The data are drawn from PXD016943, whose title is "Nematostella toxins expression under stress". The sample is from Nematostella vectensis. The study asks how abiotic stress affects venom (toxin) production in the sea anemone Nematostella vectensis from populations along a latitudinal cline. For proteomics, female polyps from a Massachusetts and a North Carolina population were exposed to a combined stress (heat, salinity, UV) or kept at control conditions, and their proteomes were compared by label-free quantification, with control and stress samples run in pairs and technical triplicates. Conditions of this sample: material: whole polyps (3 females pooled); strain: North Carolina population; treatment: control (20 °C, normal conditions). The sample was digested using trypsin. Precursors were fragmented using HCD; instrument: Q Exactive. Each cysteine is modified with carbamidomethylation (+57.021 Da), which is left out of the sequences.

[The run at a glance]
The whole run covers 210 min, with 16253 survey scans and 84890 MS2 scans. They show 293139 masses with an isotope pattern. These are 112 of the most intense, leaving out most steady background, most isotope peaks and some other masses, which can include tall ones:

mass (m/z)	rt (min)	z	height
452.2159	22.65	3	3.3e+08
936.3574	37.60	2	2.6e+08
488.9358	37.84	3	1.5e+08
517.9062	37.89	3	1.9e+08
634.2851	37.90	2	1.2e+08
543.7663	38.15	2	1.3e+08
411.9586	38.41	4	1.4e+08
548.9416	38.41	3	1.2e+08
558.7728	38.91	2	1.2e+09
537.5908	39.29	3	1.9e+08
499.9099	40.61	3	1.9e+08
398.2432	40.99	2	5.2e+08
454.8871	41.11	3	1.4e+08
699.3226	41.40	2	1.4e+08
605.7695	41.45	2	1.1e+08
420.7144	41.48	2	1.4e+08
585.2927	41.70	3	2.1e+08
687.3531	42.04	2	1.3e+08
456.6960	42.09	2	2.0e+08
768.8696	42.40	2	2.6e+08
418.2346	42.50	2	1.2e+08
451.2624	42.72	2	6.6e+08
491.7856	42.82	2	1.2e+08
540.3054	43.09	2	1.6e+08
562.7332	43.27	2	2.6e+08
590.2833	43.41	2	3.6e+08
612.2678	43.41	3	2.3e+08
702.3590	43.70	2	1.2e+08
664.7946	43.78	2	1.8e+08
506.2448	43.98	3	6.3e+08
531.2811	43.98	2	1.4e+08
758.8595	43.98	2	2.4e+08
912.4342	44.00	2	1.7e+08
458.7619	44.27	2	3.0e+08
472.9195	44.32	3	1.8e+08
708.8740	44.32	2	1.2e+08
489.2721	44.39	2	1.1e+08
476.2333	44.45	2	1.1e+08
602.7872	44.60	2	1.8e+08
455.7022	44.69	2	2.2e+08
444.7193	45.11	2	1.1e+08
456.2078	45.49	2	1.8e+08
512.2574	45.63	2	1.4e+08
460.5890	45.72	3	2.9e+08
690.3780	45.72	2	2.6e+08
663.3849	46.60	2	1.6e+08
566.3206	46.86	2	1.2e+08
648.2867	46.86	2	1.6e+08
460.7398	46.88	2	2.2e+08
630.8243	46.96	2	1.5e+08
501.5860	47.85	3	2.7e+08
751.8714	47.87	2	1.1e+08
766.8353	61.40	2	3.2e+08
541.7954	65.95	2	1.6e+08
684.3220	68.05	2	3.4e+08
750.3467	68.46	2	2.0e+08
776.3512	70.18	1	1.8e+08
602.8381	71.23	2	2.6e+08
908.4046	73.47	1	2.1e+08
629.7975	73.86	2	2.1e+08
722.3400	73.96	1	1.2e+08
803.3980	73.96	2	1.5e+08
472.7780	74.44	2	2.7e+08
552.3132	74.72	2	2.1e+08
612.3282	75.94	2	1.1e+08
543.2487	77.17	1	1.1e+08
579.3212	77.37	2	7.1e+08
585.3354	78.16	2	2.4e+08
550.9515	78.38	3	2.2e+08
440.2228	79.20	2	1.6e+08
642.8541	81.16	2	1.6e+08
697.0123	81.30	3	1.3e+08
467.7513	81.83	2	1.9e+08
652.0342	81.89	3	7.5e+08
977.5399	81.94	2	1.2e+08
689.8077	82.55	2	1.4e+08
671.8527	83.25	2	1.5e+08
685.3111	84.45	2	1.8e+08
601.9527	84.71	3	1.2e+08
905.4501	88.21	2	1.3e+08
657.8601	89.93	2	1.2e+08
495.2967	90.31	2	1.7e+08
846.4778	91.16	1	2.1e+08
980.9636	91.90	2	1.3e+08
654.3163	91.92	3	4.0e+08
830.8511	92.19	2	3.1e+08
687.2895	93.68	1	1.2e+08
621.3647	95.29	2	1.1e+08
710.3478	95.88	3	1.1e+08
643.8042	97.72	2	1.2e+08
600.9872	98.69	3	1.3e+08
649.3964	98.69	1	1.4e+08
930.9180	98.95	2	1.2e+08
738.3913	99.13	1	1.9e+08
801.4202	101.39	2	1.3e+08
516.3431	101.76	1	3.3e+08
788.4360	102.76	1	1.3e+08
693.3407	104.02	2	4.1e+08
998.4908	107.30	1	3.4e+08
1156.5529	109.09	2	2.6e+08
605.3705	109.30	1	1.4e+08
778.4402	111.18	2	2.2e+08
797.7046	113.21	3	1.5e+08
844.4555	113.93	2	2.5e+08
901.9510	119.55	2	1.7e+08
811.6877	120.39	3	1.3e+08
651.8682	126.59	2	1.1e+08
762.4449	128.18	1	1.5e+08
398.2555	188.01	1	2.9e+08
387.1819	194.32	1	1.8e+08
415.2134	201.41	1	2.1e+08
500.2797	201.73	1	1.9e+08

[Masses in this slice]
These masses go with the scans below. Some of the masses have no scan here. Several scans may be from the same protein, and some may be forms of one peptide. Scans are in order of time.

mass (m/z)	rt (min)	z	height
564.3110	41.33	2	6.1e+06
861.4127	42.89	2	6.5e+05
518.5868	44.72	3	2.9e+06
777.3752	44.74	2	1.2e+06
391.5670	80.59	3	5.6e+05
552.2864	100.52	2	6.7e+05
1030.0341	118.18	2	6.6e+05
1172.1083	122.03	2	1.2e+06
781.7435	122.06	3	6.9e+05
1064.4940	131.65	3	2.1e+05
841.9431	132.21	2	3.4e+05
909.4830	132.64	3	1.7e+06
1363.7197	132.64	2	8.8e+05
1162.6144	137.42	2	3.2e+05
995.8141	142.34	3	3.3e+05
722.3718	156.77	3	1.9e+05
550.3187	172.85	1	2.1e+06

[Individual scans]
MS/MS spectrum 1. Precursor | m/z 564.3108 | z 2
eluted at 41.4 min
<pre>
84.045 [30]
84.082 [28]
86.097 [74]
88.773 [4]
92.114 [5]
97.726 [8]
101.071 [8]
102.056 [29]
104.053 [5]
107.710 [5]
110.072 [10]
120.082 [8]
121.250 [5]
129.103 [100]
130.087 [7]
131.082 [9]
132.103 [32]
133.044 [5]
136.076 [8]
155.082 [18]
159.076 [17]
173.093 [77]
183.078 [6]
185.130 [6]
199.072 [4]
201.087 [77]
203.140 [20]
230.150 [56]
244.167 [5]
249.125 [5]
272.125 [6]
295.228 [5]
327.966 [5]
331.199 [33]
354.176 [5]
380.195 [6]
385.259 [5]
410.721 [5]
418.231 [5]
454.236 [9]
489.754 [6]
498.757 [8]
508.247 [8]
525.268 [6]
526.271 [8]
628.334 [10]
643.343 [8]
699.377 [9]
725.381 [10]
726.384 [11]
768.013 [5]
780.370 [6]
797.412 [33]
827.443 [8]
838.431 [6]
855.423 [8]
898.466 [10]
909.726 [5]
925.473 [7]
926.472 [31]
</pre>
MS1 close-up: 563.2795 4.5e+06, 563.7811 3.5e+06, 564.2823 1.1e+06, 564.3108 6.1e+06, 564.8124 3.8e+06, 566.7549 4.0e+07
Putative peptide: TKTPGPGAQSAL
Confidence: 0.99
Alternatives: nothing close
From: 40S ribosomal protein S14 (NEMVEDRAFT_v1g165664, A7S2J5)
Fragment assignments:
m/z 132.10: y1 +L
m/z 203.14: y2 +A
m/z 418.23: y4 +QS
m/z 643.34: y7 +PGA
m/z 797.41: y9 +PG
m/z 898.47: y10 +T
m/z 230.15: b2 +TK
m/z 331.20: b3 +T
m/z 838.43: b9
m/z 925.47: b10 +S
m/z 498.76: b11++ +A
m/z 185.13: y2-H2O
m/z 410.72: b9-H2O++
m/z 454.24: b10-H2O++
m/z 489.75: b11-H2O++
m/z 354.18: internal PGAQ
m/z 380.20: internal PGPGA
m/z 84.05: imm Q-NH3
m/z 84.08: imm K-NH3
m/z 86.10: imm L/I
m/z 101.07: imm Q

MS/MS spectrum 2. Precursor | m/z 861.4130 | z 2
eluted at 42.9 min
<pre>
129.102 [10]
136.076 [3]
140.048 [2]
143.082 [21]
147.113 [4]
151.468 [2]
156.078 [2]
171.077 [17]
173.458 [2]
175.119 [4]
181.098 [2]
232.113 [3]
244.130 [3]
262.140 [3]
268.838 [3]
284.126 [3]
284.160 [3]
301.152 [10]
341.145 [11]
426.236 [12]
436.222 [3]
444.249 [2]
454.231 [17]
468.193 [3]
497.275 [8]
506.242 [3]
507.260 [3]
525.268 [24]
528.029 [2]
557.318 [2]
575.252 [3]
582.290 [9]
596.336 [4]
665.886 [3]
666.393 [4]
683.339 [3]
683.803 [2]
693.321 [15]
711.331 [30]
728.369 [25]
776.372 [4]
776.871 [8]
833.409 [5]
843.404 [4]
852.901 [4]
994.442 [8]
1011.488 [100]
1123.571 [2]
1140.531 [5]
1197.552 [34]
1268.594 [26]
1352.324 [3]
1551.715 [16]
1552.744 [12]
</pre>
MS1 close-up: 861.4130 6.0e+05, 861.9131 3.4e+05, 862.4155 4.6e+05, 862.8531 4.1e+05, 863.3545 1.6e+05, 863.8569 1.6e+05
Putative peptide: no reliable match

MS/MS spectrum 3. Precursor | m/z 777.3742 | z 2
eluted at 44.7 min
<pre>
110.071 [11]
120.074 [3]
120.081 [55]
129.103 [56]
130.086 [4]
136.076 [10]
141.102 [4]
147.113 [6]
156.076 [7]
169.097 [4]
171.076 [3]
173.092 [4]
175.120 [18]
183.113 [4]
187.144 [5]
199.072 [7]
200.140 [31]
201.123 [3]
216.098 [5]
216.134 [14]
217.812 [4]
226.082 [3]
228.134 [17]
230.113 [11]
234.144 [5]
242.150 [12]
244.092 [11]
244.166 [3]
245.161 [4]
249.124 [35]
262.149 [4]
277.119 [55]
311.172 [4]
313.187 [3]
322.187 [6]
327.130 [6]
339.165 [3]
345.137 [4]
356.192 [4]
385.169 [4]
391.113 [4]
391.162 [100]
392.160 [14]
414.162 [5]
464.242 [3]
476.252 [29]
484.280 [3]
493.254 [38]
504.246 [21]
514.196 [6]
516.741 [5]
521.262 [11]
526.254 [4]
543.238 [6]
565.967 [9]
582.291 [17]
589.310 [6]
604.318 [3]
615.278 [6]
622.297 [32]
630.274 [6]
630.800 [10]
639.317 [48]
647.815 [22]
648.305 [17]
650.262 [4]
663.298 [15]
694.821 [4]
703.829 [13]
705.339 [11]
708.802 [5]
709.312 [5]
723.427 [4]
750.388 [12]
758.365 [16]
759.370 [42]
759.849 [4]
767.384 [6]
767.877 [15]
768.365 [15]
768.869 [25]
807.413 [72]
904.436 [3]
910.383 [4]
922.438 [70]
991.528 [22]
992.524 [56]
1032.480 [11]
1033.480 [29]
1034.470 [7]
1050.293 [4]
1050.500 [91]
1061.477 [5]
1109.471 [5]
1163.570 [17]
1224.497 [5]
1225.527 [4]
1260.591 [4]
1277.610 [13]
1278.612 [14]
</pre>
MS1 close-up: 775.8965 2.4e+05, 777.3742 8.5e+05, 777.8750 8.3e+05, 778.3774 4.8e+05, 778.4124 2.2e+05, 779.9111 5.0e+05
Putative peptide: FENIQDGKEGNFR
Confidence: 0.99
Alternatives: nothing close
From: Metalloendopeptidase (NEMVEDRAFT_v1g124608, A7SNB7)
Fragment assignments:
m/z 175.12: y1 +R
m/z 322.19: y2 +F
m/z 493.25: y4 +GN
m/z 622.30: y5 +E
m/z 750.39: y6 +K
m/z 807.41: y7 +G
m/z 922.44: y8 +D
m/z 1050.50: y9 +Q
m/z 1163.57: y10 +I
m/z 582.29: y10++
m/z 1277.61: y11 +N
m/z 639.32: y11++
m/z 703.83: y12++ +E
m/z 277.12: b2 +FE
m/z 391.16: b3 +N
m/z 504.25: b4 +I
m/z 1061.48: b9
m/z 904.44: y8-H2O
m/z 1032.48: y9-H2O
m/z 1033.48: y9-NH3
m/z 516.74: y9-H2O++
m/z 1260.59: y11-NH3
m/z 630.80: y11-NH3++
m/z 694.82: y12-H2O++
m/z 615.28: b5-NH3
m/z 249.12: a2
m/z 476.25: a4
m/z 768.37: p-H2O++
m/z 768.87: p-NH3++
m/z 200.14: internal NI-CO
m/z 216.10: internal EN-CO
m/z 226.08: internal EN-H2O
m/z 228.13: internal NI
m/z 242.15: internal IQ
m/z 244.09: internal EN
m/z 356.19: internal NIQ
m/z 120.08: imm F
m/z 1278.61: y11 13C

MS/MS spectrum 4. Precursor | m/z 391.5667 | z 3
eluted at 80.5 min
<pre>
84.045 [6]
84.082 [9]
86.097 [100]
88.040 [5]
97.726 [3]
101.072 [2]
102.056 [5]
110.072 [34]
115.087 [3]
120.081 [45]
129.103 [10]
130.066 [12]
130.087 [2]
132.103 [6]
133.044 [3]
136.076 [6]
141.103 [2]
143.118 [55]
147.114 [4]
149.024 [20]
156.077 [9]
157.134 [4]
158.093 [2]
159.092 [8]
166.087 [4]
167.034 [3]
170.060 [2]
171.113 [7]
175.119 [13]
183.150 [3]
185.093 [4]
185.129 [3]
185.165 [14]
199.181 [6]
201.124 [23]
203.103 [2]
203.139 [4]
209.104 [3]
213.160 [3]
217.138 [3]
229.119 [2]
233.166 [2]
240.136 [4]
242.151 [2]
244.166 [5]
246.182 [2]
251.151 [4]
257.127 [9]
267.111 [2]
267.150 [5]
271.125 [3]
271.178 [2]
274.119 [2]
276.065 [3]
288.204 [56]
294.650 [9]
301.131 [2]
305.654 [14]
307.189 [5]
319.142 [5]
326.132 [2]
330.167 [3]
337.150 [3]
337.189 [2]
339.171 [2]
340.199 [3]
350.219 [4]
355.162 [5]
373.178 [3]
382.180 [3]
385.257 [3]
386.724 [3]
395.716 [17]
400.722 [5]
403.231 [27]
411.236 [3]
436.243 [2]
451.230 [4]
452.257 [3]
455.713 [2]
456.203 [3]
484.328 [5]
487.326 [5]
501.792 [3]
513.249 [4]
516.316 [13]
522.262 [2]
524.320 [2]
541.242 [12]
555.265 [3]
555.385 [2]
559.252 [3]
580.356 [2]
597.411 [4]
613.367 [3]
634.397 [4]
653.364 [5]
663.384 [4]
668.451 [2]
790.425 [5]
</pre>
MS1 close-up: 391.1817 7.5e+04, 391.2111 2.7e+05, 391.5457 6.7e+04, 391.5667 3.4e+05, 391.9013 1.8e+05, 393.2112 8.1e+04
Putative peptide: GIVIHEIAHAL
Confidence: 0.99
Alternatives: nothing close
From: Metalloendopeptidase (NEMVEDRAFT_v1g124608, A7SNB7)
Fragment assignments:
m/z 132.10: y1 +L
m/z 203.14: y2 +A
m/z 340.20: y3 +H
m/z 411.24: y4 +A
m/z 524.32: y5 +I
m/z 653.36: y6 +E
m/z 790.43: y7 +H
m/z 395.72: y7++
m/z 452.26: y8++ +I
m/z 501.79: y9++ +V
m/z 171.11: b2 +GI
m/z 185.13: y2-H2O
m/z 143.12: a2
m/z 350.22: internal VIH
m/z 451.23: internal HEIA
m/z 84.05: imm E-H2O
m/z 86.10: imm L/I
m/z 102.06: imm E
m/z 110.07: imm H

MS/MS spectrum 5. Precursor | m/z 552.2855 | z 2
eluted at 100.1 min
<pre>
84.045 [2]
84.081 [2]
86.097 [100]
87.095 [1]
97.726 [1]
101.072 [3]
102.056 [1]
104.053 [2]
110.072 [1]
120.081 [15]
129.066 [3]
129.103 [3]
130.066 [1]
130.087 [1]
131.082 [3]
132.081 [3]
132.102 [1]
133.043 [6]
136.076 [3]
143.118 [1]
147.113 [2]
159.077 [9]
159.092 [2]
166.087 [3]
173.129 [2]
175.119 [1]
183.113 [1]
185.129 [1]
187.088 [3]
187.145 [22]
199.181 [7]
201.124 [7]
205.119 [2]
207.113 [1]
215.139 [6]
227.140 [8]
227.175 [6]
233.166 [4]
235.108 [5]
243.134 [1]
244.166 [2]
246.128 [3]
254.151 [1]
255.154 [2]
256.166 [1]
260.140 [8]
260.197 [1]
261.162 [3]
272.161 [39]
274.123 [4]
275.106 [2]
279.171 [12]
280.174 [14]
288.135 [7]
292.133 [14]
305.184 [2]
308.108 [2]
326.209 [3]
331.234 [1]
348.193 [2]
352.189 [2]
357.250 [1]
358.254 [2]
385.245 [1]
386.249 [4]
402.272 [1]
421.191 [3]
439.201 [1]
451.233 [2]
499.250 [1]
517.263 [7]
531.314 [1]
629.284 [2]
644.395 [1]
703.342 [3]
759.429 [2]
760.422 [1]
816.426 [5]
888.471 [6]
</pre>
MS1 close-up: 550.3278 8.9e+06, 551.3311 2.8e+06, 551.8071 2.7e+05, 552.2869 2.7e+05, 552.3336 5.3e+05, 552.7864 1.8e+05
Putative peptide: TWLWPDGTK
Confidence: 0.70
Alternatives: something unlisted [0.30]
From: C-type lectin domain-containing protein (NEMVEDRAFT_v1g6023, A7RVH3), if the peptide is right
Fragment assignments:
m/z 147.11: y1 +K
m/z 305.18: y3 +GT
m/z 517.26: y5 +PD
m/z 703.34: y6 +W
m/z 816.43: y7 +L
m/z 288.14: b2 +TW
m/z 129.10: y1-H2O
m/z 130.09: y1-NH3
m/z 499.25: y5-H2O
m/z 260.14: a2
m/z 84.08: imm K-NH3
m/z 86.10: imm L/I
m/z 159.09: imm W

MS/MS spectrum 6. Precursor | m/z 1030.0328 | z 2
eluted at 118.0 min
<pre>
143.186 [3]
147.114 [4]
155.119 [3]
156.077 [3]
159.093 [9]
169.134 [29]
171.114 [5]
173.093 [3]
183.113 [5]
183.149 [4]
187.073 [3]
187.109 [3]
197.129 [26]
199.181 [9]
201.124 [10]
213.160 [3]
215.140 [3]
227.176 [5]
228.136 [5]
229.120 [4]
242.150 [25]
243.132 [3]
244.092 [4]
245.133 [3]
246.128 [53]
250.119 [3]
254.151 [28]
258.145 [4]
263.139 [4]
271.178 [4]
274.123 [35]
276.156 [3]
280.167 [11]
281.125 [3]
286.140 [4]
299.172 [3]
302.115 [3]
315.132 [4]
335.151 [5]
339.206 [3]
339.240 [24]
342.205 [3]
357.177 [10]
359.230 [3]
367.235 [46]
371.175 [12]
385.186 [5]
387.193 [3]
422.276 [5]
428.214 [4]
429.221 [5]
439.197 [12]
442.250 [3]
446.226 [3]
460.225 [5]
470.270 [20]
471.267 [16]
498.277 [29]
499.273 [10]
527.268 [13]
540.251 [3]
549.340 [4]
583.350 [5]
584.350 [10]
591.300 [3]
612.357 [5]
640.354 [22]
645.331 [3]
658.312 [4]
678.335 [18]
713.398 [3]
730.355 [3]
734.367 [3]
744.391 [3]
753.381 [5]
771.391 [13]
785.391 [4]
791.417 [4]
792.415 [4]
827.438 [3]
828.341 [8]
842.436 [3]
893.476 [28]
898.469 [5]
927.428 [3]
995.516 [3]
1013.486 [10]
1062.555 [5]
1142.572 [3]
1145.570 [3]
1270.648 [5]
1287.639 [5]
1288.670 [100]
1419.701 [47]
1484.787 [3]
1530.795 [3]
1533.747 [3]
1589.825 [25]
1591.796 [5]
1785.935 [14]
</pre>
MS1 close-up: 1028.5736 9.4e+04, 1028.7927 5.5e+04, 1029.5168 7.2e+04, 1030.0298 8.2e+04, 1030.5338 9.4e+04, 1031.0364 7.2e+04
Putative peptide: CLPVGIMPEGTIISSVEEK
Confidence: 0.99
Alternatives: nothing close
From: Large ribosomal subunit protein uL2 (NEMVEDRAFT_v1g234970, A7S5T9)
Fragment assignments:
m/z 147.11: y1 +K
m/z 276.16: y2 +E
m/z 591.30: y5 +SVE
m/z 678.34: y6 +S
m/z 791.42: y7 +I
m/z 1288.67: y12
m/z 1419.70: y13 +M
m/z 1589.83: y15 +GI
m/z 1785.94: y17 +PV
m/z 893.48: y17++
m/z 274.12: b2 +CL
m/z 371.18: b3 +P
m/z 527.27: b5 +VG
m/z 640.35: b6 +I
m/z 771.39: b7 +M
m/z 258.15: y2-H2O
m/z 387.19: y3-H2O
m/z 1270.65: y12-H2O
m/z 753.38: b7-H2O
m/z 246.13: a2
m/z 499.27: a5
m/z 612.36: a6
m/z 169.13: internal PV-CO
m/z 171.11: internal GI
m/z 183.11: internal IS-H2O
m/z 187.07: internal EG
m/z 187.11: internal SV
m/z 197.13: internal PV
m/z 199.18: internal II-CO
m/z 201.12: internal IS
m/z 215.14: internal TI
m/z 227.18: internal II
m/z 229.12: internal VE
m/z 245.13: internal IM
m/z 254.15: internal PVG
m/z 367.24: internal LPVG
m/z 498.28: internal PVGIM

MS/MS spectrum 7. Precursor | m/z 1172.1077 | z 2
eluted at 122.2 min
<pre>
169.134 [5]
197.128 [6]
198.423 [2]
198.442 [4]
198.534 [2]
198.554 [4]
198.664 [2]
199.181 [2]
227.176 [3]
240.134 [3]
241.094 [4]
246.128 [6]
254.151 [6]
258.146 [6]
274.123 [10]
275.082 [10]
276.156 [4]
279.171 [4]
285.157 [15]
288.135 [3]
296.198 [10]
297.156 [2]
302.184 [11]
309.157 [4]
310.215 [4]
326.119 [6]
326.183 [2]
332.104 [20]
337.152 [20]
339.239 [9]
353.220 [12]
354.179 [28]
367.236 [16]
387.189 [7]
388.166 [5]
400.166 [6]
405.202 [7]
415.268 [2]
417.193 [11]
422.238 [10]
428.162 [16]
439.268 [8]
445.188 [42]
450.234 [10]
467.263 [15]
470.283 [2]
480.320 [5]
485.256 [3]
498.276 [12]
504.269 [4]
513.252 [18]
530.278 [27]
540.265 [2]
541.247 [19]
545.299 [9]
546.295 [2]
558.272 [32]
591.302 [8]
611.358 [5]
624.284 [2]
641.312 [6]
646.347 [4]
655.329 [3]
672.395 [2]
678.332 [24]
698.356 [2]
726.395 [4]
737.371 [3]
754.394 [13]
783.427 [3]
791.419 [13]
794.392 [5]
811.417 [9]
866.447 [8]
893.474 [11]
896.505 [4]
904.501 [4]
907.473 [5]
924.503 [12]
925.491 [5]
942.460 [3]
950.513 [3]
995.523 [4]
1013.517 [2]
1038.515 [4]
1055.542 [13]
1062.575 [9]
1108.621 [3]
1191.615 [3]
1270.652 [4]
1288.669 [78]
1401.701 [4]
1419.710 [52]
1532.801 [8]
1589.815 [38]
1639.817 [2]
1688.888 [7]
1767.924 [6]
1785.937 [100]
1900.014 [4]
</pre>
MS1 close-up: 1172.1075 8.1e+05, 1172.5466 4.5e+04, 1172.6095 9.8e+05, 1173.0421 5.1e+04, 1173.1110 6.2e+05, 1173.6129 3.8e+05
Compared with scan 6, this peptide measures about 284.15 Da heavier. The peaks in common include scan 6's y5, y6, y7, y12, y13, y15, y17 and y17++. Moved by the same mass: scan 6's b2 to 558.27 (b5 here), b3 to 655.33 (b6 here), b5 to 811.42 (b8 here), b6 to 924.50 (b9 here), b7 to 1055.54 (b10 here).
Putative peptide: IGNCLPVGIMPEGTIISSVEEK
Confidence: 0.99
Alternatives: nothing close
From: Large ribosomal subunit protein uL2 (NEMVEDRAFT_v1g234970, A7S5T9)
Fragment assignments:
m/z 276.16: y2 +EK
m/z 405.20: y3 +E
m/z 504.27: y4 +V
m/z 591.30: y5 +S
m/z 678.33: y6 +S
m/z 791.42: y7 +I
m/z 904.50: y8 +I
m/z 1062.58: y10 +GT
m/z 1191.62: y11 +E
m/z 1288.67: y12 +P
m/z 1419.71: y13 +M
m/z 1532.80: y14 +I
m/z 1589.82: y15 +G
m/z 1688.89: y16 +V
m/z 1785.94: y17 +P
m/z 893.47: y17++
m/z 285.16: b3 +IGN
m/z 445.19: b4 +C
m/z 558.27: b5 +L
m/z 655.33: b6 +P
m/z 754.39: b7 +V
m/z 811.42: b8 +G
m/z 924.50: b9 +I
m/z 1055.54: b10 +M
m/z 258.15: y2-H2O
m/z 387.19: y3-H2O
m/z 1270.65: y12-H2O
m/z 1401.70: y13-H2O
m/z 1767.92: y17-H2O
m/z 428.16: b4-NH3
m/z 540.27: b5-H2O
m/z 541.25: b5-NH3
m/z 737.37: b7-NH3
m/z 794.39: b8-NH3
m/z 907.47: b9-NH3
m/z 1038.52: b10-NH3
m/z 417.19: a4
m/z 530.28: a5
m/z 726.40: a7
m/z 783.43: a8
m/z 896.51: a9
m/z 169.13: internal PV-CO
m/z 197.13: internal PV
m/z 199.18: internal II-CO
m/z 227.18: internal II
m/z 246.13: internal CL-CO
m/z 254.15: internal PVG
m/z 274.12: internal CL
m/z 275.08: internal NC
m/z 310.22: internal LPV
m/z 332.10: internal GNC
m/z 367.24: internal LPVG
m/z 388.17: internal NCL
m/z 498.28: internal PVGIM

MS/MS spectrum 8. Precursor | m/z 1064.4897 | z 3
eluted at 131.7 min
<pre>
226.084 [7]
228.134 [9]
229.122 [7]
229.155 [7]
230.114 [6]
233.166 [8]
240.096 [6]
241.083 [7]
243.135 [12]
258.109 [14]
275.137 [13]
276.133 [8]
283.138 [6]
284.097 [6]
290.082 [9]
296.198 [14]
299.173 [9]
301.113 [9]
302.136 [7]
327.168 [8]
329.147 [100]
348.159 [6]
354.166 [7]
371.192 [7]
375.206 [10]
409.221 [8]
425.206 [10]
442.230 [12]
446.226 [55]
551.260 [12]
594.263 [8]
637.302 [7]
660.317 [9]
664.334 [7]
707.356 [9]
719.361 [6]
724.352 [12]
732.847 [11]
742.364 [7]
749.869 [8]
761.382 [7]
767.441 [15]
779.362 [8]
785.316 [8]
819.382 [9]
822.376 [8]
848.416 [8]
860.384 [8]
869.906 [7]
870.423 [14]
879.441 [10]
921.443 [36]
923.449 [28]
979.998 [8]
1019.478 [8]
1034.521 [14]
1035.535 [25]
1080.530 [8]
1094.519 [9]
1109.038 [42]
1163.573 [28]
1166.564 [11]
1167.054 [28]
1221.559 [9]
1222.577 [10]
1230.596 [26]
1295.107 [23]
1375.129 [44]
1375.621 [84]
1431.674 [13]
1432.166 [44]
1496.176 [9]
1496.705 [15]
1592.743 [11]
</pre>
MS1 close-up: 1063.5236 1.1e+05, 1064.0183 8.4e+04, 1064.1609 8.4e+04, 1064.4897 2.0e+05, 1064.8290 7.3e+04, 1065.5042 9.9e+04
Putative peptide: AQELCEQDGAMLAYIEDEEEFQFLRR with an M+1 precursor
Confidence: 0.90
Alternatives: nothing close
From: C-type lectin domain-containing protein (NEMVEDRAFT_v1g6023, A7RVH3)
Fragment assignments:
m/z 1080.53: y17++
m/z 1109.04: y18++ +G
m/z 1166.56: y19++ +D
m/z 1230.60: y20++ +Q
m/z 1295.11: y21++ +E
m/z 1375.13: y22++ +C
m/z 1431.67: y23++ +L
m/z 1496.18: y24++ +E
m/z 329.15: b3 +AQE
m/z 442.23: b4 +L
m/z 1592.74: y12-H2O
m/z 1221.56: y20-H2O++
m/z 425.21: b4-NH3
m/z 371.19: internal QEL
m/z 1375.62: y22++ 13C
m/z 1432.17: y23++ 13C

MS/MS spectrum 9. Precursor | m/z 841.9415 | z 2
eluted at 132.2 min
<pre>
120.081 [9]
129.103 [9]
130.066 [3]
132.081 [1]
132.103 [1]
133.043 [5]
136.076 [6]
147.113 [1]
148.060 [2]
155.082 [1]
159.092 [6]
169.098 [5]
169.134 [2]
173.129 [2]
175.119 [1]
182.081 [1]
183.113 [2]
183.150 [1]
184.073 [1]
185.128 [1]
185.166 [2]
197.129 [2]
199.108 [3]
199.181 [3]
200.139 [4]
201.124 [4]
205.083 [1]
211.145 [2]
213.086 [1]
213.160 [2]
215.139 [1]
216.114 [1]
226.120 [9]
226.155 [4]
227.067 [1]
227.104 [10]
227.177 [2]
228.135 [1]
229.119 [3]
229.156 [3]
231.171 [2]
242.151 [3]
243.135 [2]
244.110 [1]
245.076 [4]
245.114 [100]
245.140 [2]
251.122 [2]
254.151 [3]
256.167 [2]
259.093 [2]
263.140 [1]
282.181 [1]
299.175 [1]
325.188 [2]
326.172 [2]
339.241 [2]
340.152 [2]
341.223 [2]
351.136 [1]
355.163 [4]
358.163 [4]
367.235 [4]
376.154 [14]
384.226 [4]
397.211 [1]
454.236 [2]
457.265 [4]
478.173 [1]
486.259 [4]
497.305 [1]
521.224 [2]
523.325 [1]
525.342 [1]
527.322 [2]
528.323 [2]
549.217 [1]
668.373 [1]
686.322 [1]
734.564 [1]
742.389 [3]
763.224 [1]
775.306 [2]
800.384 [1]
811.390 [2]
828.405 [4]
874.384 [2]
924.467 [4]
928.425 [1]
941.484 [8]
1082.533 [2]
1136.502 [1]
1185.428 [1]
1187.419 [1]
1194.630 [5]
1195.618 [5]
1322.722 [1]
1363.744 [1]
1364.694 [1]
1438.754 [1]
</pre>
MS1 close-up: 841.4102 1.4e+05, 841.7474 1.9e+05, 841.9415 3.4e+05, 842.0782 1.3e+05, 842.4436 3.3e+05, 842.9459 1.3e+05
Putative peptide: AALQIGNCLPVGIMPE
Confidence: 0.99
Alternatives: nothing close
From: Large ribosomal subunit protein uL2 (NEMVEDRAFT_v1g234970, A7S5T9)
Fragment assignments:
m/z 148.06: y1 +E
m/z 245.11: y2 +P
m/z 376.15: y3 +M
m/z 742.39: y7
m/z 256.17: b3 +AAL
m/z 384.23: b4 +Q
m/z 497.31: b5 +I
m/z 668.37: b7 +GN
m/z 828.41: b8 +C
m/z 941.48: b9 +L
m/z 1194.63: b12 +PVG
m/z 1438.75: b14 +IM
m/z 227.10: y2-H2O
m/z 811.39: b8-NH3
m/z 924.47: b9-NH3
m/z 169.13: internal PV-CO
m/z 183.15: internal LP-CO
m/z 185.13: internal AL
m/z 197.13: internal PV
m/z 211.15: internal LP
m/z 242.15: internal LQ
m/z 254.15: internal PVG
m/z 367.24: internal LPVG
m/z 133.04: imm C(cam)

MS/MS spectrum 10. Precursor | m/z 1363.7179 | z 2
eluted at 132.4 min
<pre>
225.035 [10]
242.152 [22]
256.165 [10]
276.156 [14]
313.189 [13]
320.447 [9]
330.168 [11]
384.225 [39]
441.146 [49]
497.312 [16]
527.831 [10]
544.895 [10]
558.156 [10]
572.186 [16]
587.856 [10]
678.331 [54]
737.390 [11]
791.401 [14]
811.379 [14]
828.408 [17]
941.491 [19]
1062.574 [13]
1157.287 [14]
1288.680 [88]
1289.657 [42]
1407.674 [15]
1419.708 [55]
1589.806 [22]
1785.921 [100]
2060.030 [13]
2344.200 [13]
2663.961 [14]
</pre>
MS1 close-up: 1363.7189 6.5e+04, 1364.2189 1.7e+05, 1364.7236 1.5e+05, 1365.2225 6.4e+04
Relative to scan 7, this peptide measures about 383.22 Da heavier. Shared peaks include scan 7's y2, y6, y7, y10, y12, y13, y15 and y17. Moved by the same mass: that scan's b4 to 828.41 (b8 here), b5 to 941.49 (b9 here).
Putative peptide: AALQIGNCLPVGIMPEGTIISSVEEK
Confidence: 0.90
Alternatives: nothing close
From: Large ribosomal subunit protein uL2 (NEMVEDRAFT_v1g234970, A7S5T9)
Fragment assignments:
m/z 276.16: y2 +EK
m/z 678.33: y6
m/z 791.40: y7 +I
m/z 1062.57: y10 +GTI
m/z 1288.68: y12 +PE
m/z 1419.71: y13 +M
m/z 1589.81: y15 +GI
m/z 1785.92: y17 +PV
m/z 256.17: b3 +AAL
m/z 384.23: b4 +Q
m/z 497.31: b5 +I
m/z 828.41: b8 +GNC
m/z 941.49: b9 +L
m/z 811.38: b8-NH3
m/z 242.15: internal LQ
m/z 313.19: internal ALQ

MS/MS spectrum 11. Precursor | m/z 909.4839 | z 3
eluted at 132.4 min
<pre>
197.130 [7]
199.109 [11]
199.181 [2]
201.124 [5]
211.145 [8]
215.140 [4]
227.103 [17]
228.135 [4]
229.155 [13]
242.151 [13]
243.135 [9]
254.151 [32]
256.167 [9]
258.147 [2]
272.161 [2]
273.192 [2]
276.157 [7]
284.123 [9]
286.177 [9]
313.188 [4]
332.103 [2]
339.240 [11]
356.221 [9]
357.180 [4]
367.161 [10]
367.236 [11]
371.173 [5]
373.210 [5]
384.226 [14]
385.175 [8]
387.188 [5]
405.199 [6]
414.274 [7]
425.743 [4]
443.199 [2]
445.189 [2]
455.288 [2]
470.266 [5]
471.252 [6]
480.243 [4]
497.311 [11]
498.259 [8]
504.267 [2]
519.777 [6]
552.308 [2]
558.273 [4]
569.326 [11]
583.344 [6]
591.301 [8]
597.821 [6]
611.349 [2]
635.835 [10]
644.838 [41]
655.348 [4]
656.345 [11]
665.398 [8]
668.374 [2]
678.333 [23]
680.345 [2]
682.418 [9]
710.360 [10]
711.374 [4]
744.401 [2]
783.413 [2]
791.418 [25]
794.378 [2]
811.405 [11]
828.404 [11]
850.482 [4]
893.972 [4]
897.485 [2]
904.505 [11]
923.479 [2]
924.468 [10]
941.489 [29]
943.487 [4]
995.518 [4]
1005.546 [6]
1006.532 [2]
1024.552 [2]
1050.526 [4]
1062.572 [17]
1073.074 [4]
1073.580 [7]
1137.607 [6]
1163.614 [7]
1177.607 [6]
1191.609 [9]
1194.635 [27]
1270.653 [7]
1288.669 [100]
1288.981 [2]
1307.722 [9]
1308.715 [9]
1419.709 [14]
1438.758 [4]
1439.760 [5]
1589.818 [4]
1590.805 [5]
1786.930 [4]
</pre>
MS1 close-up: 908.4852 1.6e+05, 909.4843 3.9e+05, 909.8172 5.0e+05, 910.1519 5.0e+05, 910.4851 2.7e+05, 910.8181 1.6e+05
The same neutral mass as scan 10, in a different charge state and at about the same time. The peaks in common include that scan's b9, y2, y6, y7, y10, y12, y13 and y15.
Putative peptide: AALQIGNCLPVGIMPEGTIISSVEEK
Confidence: 0.99
Alternatives: nothing close
From: Large ribosomal subunit protein uL2 (NEMVEDRAFT_v1g234970, A7S5T9)
Fragment assignments:
m/z 276.16: y2 +EK
m/z 405.20: y3 +E
m/z 504.27: y4 +V
m/z 591.30: y5 +S
m/z 678.33: y6 +S
m/z 791.42: y7 +I
m/z 904.51: y8 +I
m/z 1005.55: y9 +T
m/z 1062.57: y10 +G
m/z 1191.61: y11 +E
m/z 1288.67: y12 +P
m/z 644.84: y12++
m/z 1419.71: y13 +M
m/z 710.36: y13++
m/z 1589.82: y15 +GI
m/z 256.17: b3 +AAL
m/z 384.23: b4 +Q
m/z 497.31: b5 +I
m/z 668.37: b7 +GN
m/z 828.40: b8 +C
m/z 941.49: b9 +L
m/z 1137.61: b11 +PV
m/z 1194.64: b12 +G
m/z 1307.72: b13 +I
m/z 1438.76: b14 +M
m/z 258.15: y2-H2O
m/z 387.19: y3-H2O
m/z 1270.65: y12-H2O
m/z 635.84: y12-H2O++
m/z 923.48: b9-H2O
m/z 924.47: b9-NH3
m/z 1177.61: b12-NH3
m/z 197.13: internal PV
m/z 199.11: internal PE-CO
m/z 201.12: internal IS
m/z 211.15: internal LP
m/z 215.14: internal TI
m/z 227.10: internal PE
m/z 242.15: internal LQ
m/z 254.15: internal PVG
m/z 272.16: internal GTI
m/z 313.19: internal ALQ
m/z 332.10: internal GNC
m/z 367.24: internal LPVG
m/z 385.18: internal PEGT
m/z 445.19: internal IGNC
m/z 498.26: internal PEGTI
m/z 1308.72: b13 13C
m/z 1439.76: b14 13C

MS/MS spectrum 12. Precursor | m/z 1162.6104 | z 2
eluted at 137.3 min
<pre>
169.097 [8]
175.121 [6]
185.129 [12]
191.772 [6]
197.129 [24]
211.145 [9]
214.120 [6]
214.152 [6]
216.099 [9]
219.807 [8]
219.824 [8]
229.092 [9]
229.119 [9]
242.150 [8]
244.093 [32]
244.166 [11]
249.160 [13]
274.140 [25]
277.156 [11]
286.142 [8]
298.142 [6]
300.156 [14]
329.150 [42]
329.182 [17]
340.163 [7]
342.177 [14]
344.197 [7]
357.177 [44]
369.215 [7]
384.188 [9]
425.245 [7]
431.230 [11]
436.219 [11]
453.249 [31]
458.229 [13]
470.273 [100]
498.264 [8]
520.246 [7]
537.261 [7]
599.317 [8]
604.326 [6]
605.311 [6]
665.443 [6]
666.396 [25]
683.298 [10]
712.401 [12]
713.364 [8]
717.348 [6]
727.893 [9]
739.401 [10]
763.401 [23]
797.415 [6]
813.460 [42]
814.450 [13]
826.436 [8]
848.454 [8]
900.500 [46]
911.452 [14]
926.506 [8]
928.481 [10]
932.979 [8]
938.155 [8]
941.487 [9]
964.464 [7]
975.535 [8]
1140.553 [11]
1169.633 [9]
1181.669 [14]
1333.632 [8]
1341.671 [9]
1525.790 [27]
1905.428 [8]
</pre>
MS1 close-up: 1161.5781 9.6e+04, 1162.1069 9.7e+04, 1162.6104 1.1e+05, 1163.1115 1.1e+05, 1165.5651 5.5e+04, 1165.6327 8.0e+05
Putative peptide: unassigned

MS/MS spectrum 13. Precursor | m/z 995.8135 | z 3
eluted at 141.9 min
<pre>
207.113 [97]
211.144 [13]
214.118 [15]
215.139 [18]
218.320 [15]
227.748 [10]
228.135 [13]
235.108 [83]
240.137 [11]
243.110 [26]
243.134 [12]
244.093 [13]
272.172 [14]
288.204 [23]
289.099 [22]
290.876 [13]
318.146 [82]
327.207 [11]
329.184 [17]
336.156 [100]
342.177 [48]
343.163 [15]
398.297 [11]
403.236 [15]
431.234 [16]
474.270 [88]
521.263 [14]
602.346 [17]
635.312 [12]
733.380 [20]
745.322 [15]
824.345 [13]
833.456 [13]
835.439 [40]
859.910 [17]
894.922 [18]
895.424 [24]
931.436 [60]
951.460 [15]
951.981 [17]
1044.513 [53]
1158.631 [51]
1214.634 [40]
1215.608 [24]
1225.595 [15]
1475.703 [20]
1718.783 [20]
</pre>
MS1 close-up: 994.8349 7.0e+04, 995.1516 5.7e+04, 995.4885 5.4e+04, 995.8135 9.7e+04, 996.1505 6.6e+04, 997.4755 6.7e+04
Putative peptide: none found

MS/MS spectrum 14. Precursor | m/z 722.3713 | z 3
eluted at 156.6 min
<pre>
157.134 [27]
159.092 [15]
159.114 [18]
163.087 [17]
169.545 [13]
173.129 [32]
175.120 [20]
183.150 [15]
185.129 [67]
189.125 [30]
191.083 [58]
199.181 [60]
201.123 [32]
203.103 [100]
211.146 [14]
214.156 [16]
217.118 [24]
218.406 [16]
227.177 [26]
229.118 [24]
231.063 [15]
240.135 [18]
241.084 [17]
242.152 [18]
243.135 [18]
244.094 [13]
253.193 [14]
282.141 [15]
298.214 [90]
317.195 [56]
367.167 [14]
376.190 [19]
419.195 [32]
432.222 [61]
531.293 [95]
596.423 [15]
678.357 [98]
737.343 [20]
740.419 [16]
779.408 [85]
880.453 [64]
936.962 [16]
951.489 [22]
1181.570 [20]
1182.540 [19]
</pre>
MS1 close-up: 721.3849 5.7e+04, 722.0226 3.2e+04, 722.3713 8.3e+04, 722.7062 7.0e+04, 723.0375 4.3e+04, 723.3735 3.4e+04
Putative peptide: IAIIVDDMIDDATTFVDAAR
Confidence: 0.99
Alternatives: nothing close
From: ribose-phosphate diphosphokinase (NEMVEDRAFT_v1g238966, A7RKP7)
Fragment assignments:
m/z 175.12: y1 +R
m/z 317.20: y3 +AA
m/z 432.22: y4 +D
m/z 531.29: y5 +V
m/z 678.36: y6 +F
m/z 779.41: y7 +T
m/z 880.45: y8 +T
m/z 951.49: y9 +A
m/z 185.13: b2 +IA
m/z 298.21: b3 +I
m/z 740.42: b7
m/z 157.13: a2
m/z 199.18: internal II-CO
m/z 201.12: internal ID-CO
m/z 203.10: internal TT
m/z 227.18: internal II
m/z 229.12: internal ID
m/z 231.06: internal DD

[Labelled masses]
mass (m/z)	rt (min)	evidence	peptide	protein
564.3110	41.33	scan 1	TKTPGPGAQSAL	40S ribosomal protein S14 (A7S2J5)
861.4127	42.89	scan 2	not assigned	-
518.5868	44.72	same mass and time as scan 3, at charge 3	FENIQDGKEGNFR	Metalloendopeptidase (A7SNB7)
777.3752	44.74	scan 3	FENIQDGKEGNFR	Metalloendopeptidase (A7SNB7)
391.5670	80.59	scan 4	GIVIHEIAHAL	Metalloendopeptidase (A7SNB7)
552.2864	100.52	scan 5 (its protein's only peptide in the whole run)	TWLWPDGTK (uncertain)	C-type lectin domain-containing protein (A7RVH3), if the peptide is right (rests on one peptide)
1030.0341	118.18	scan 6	CLPVGIMPEGTIISSVEEK	Large ribosomal subunit protein uL2 (A7S5T9)
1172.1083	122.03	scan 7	IGNCLPVGIMPEGTIISSVEEK	Large ribosomal subunit protein uL2 (A7S5T9)
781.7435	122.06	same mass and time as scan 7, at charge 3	IGNCLPVGIMPEGTIISSVEEK	Large ribosomal subunit protein uL2 (A7S5T9)
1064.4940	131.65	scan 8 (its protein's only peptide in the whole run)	AQELCEQDGAMLAYIEDEEEFQFLRR with an M+1 precursor	C-type lectin domain-containing protein (A7RVH3) (rests on one peptide)
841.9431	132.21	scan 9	AALQIGNCLPVGIMPE	Large ribosomal subunit protein uL2 (A7S5T9)
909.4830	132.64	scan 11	AALQIGNCLPVGIMPEGTIISSVEEK	Large ribosomal subunit protein uL2 (A7S5T9)
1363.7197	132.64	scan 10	AALQIGNCLPVGIMPEGTIISSVEEK	Large ribosomal subunit protein uL2 (A7S5T9)
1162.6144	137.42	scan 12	not assigned	-
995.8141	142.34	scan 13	not assigned	-
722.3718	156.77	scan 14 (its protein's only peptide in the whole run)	IAIIVDDMIDDATTFVDAAR	ribose-phosphate diphosphokinase (A7RKP7) (rests on one peptide)
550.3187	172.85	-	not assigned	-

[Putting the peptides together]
- Scans 3 and 4: 2 peptides of Metalloendopeptidase (NEMVEDRAFT_v1g124608, A7SNB7). These scans cover residues 60-70 and 89-101 of its 177 residues.
- Scans 6, 7, 9, 10 and 11: 4 peptides of Large ribosomal subunit protein uL2 (NEMVEDRAFT_v1g234970, A7S5T9). These scans cover residues 94-119 of its 260 residues.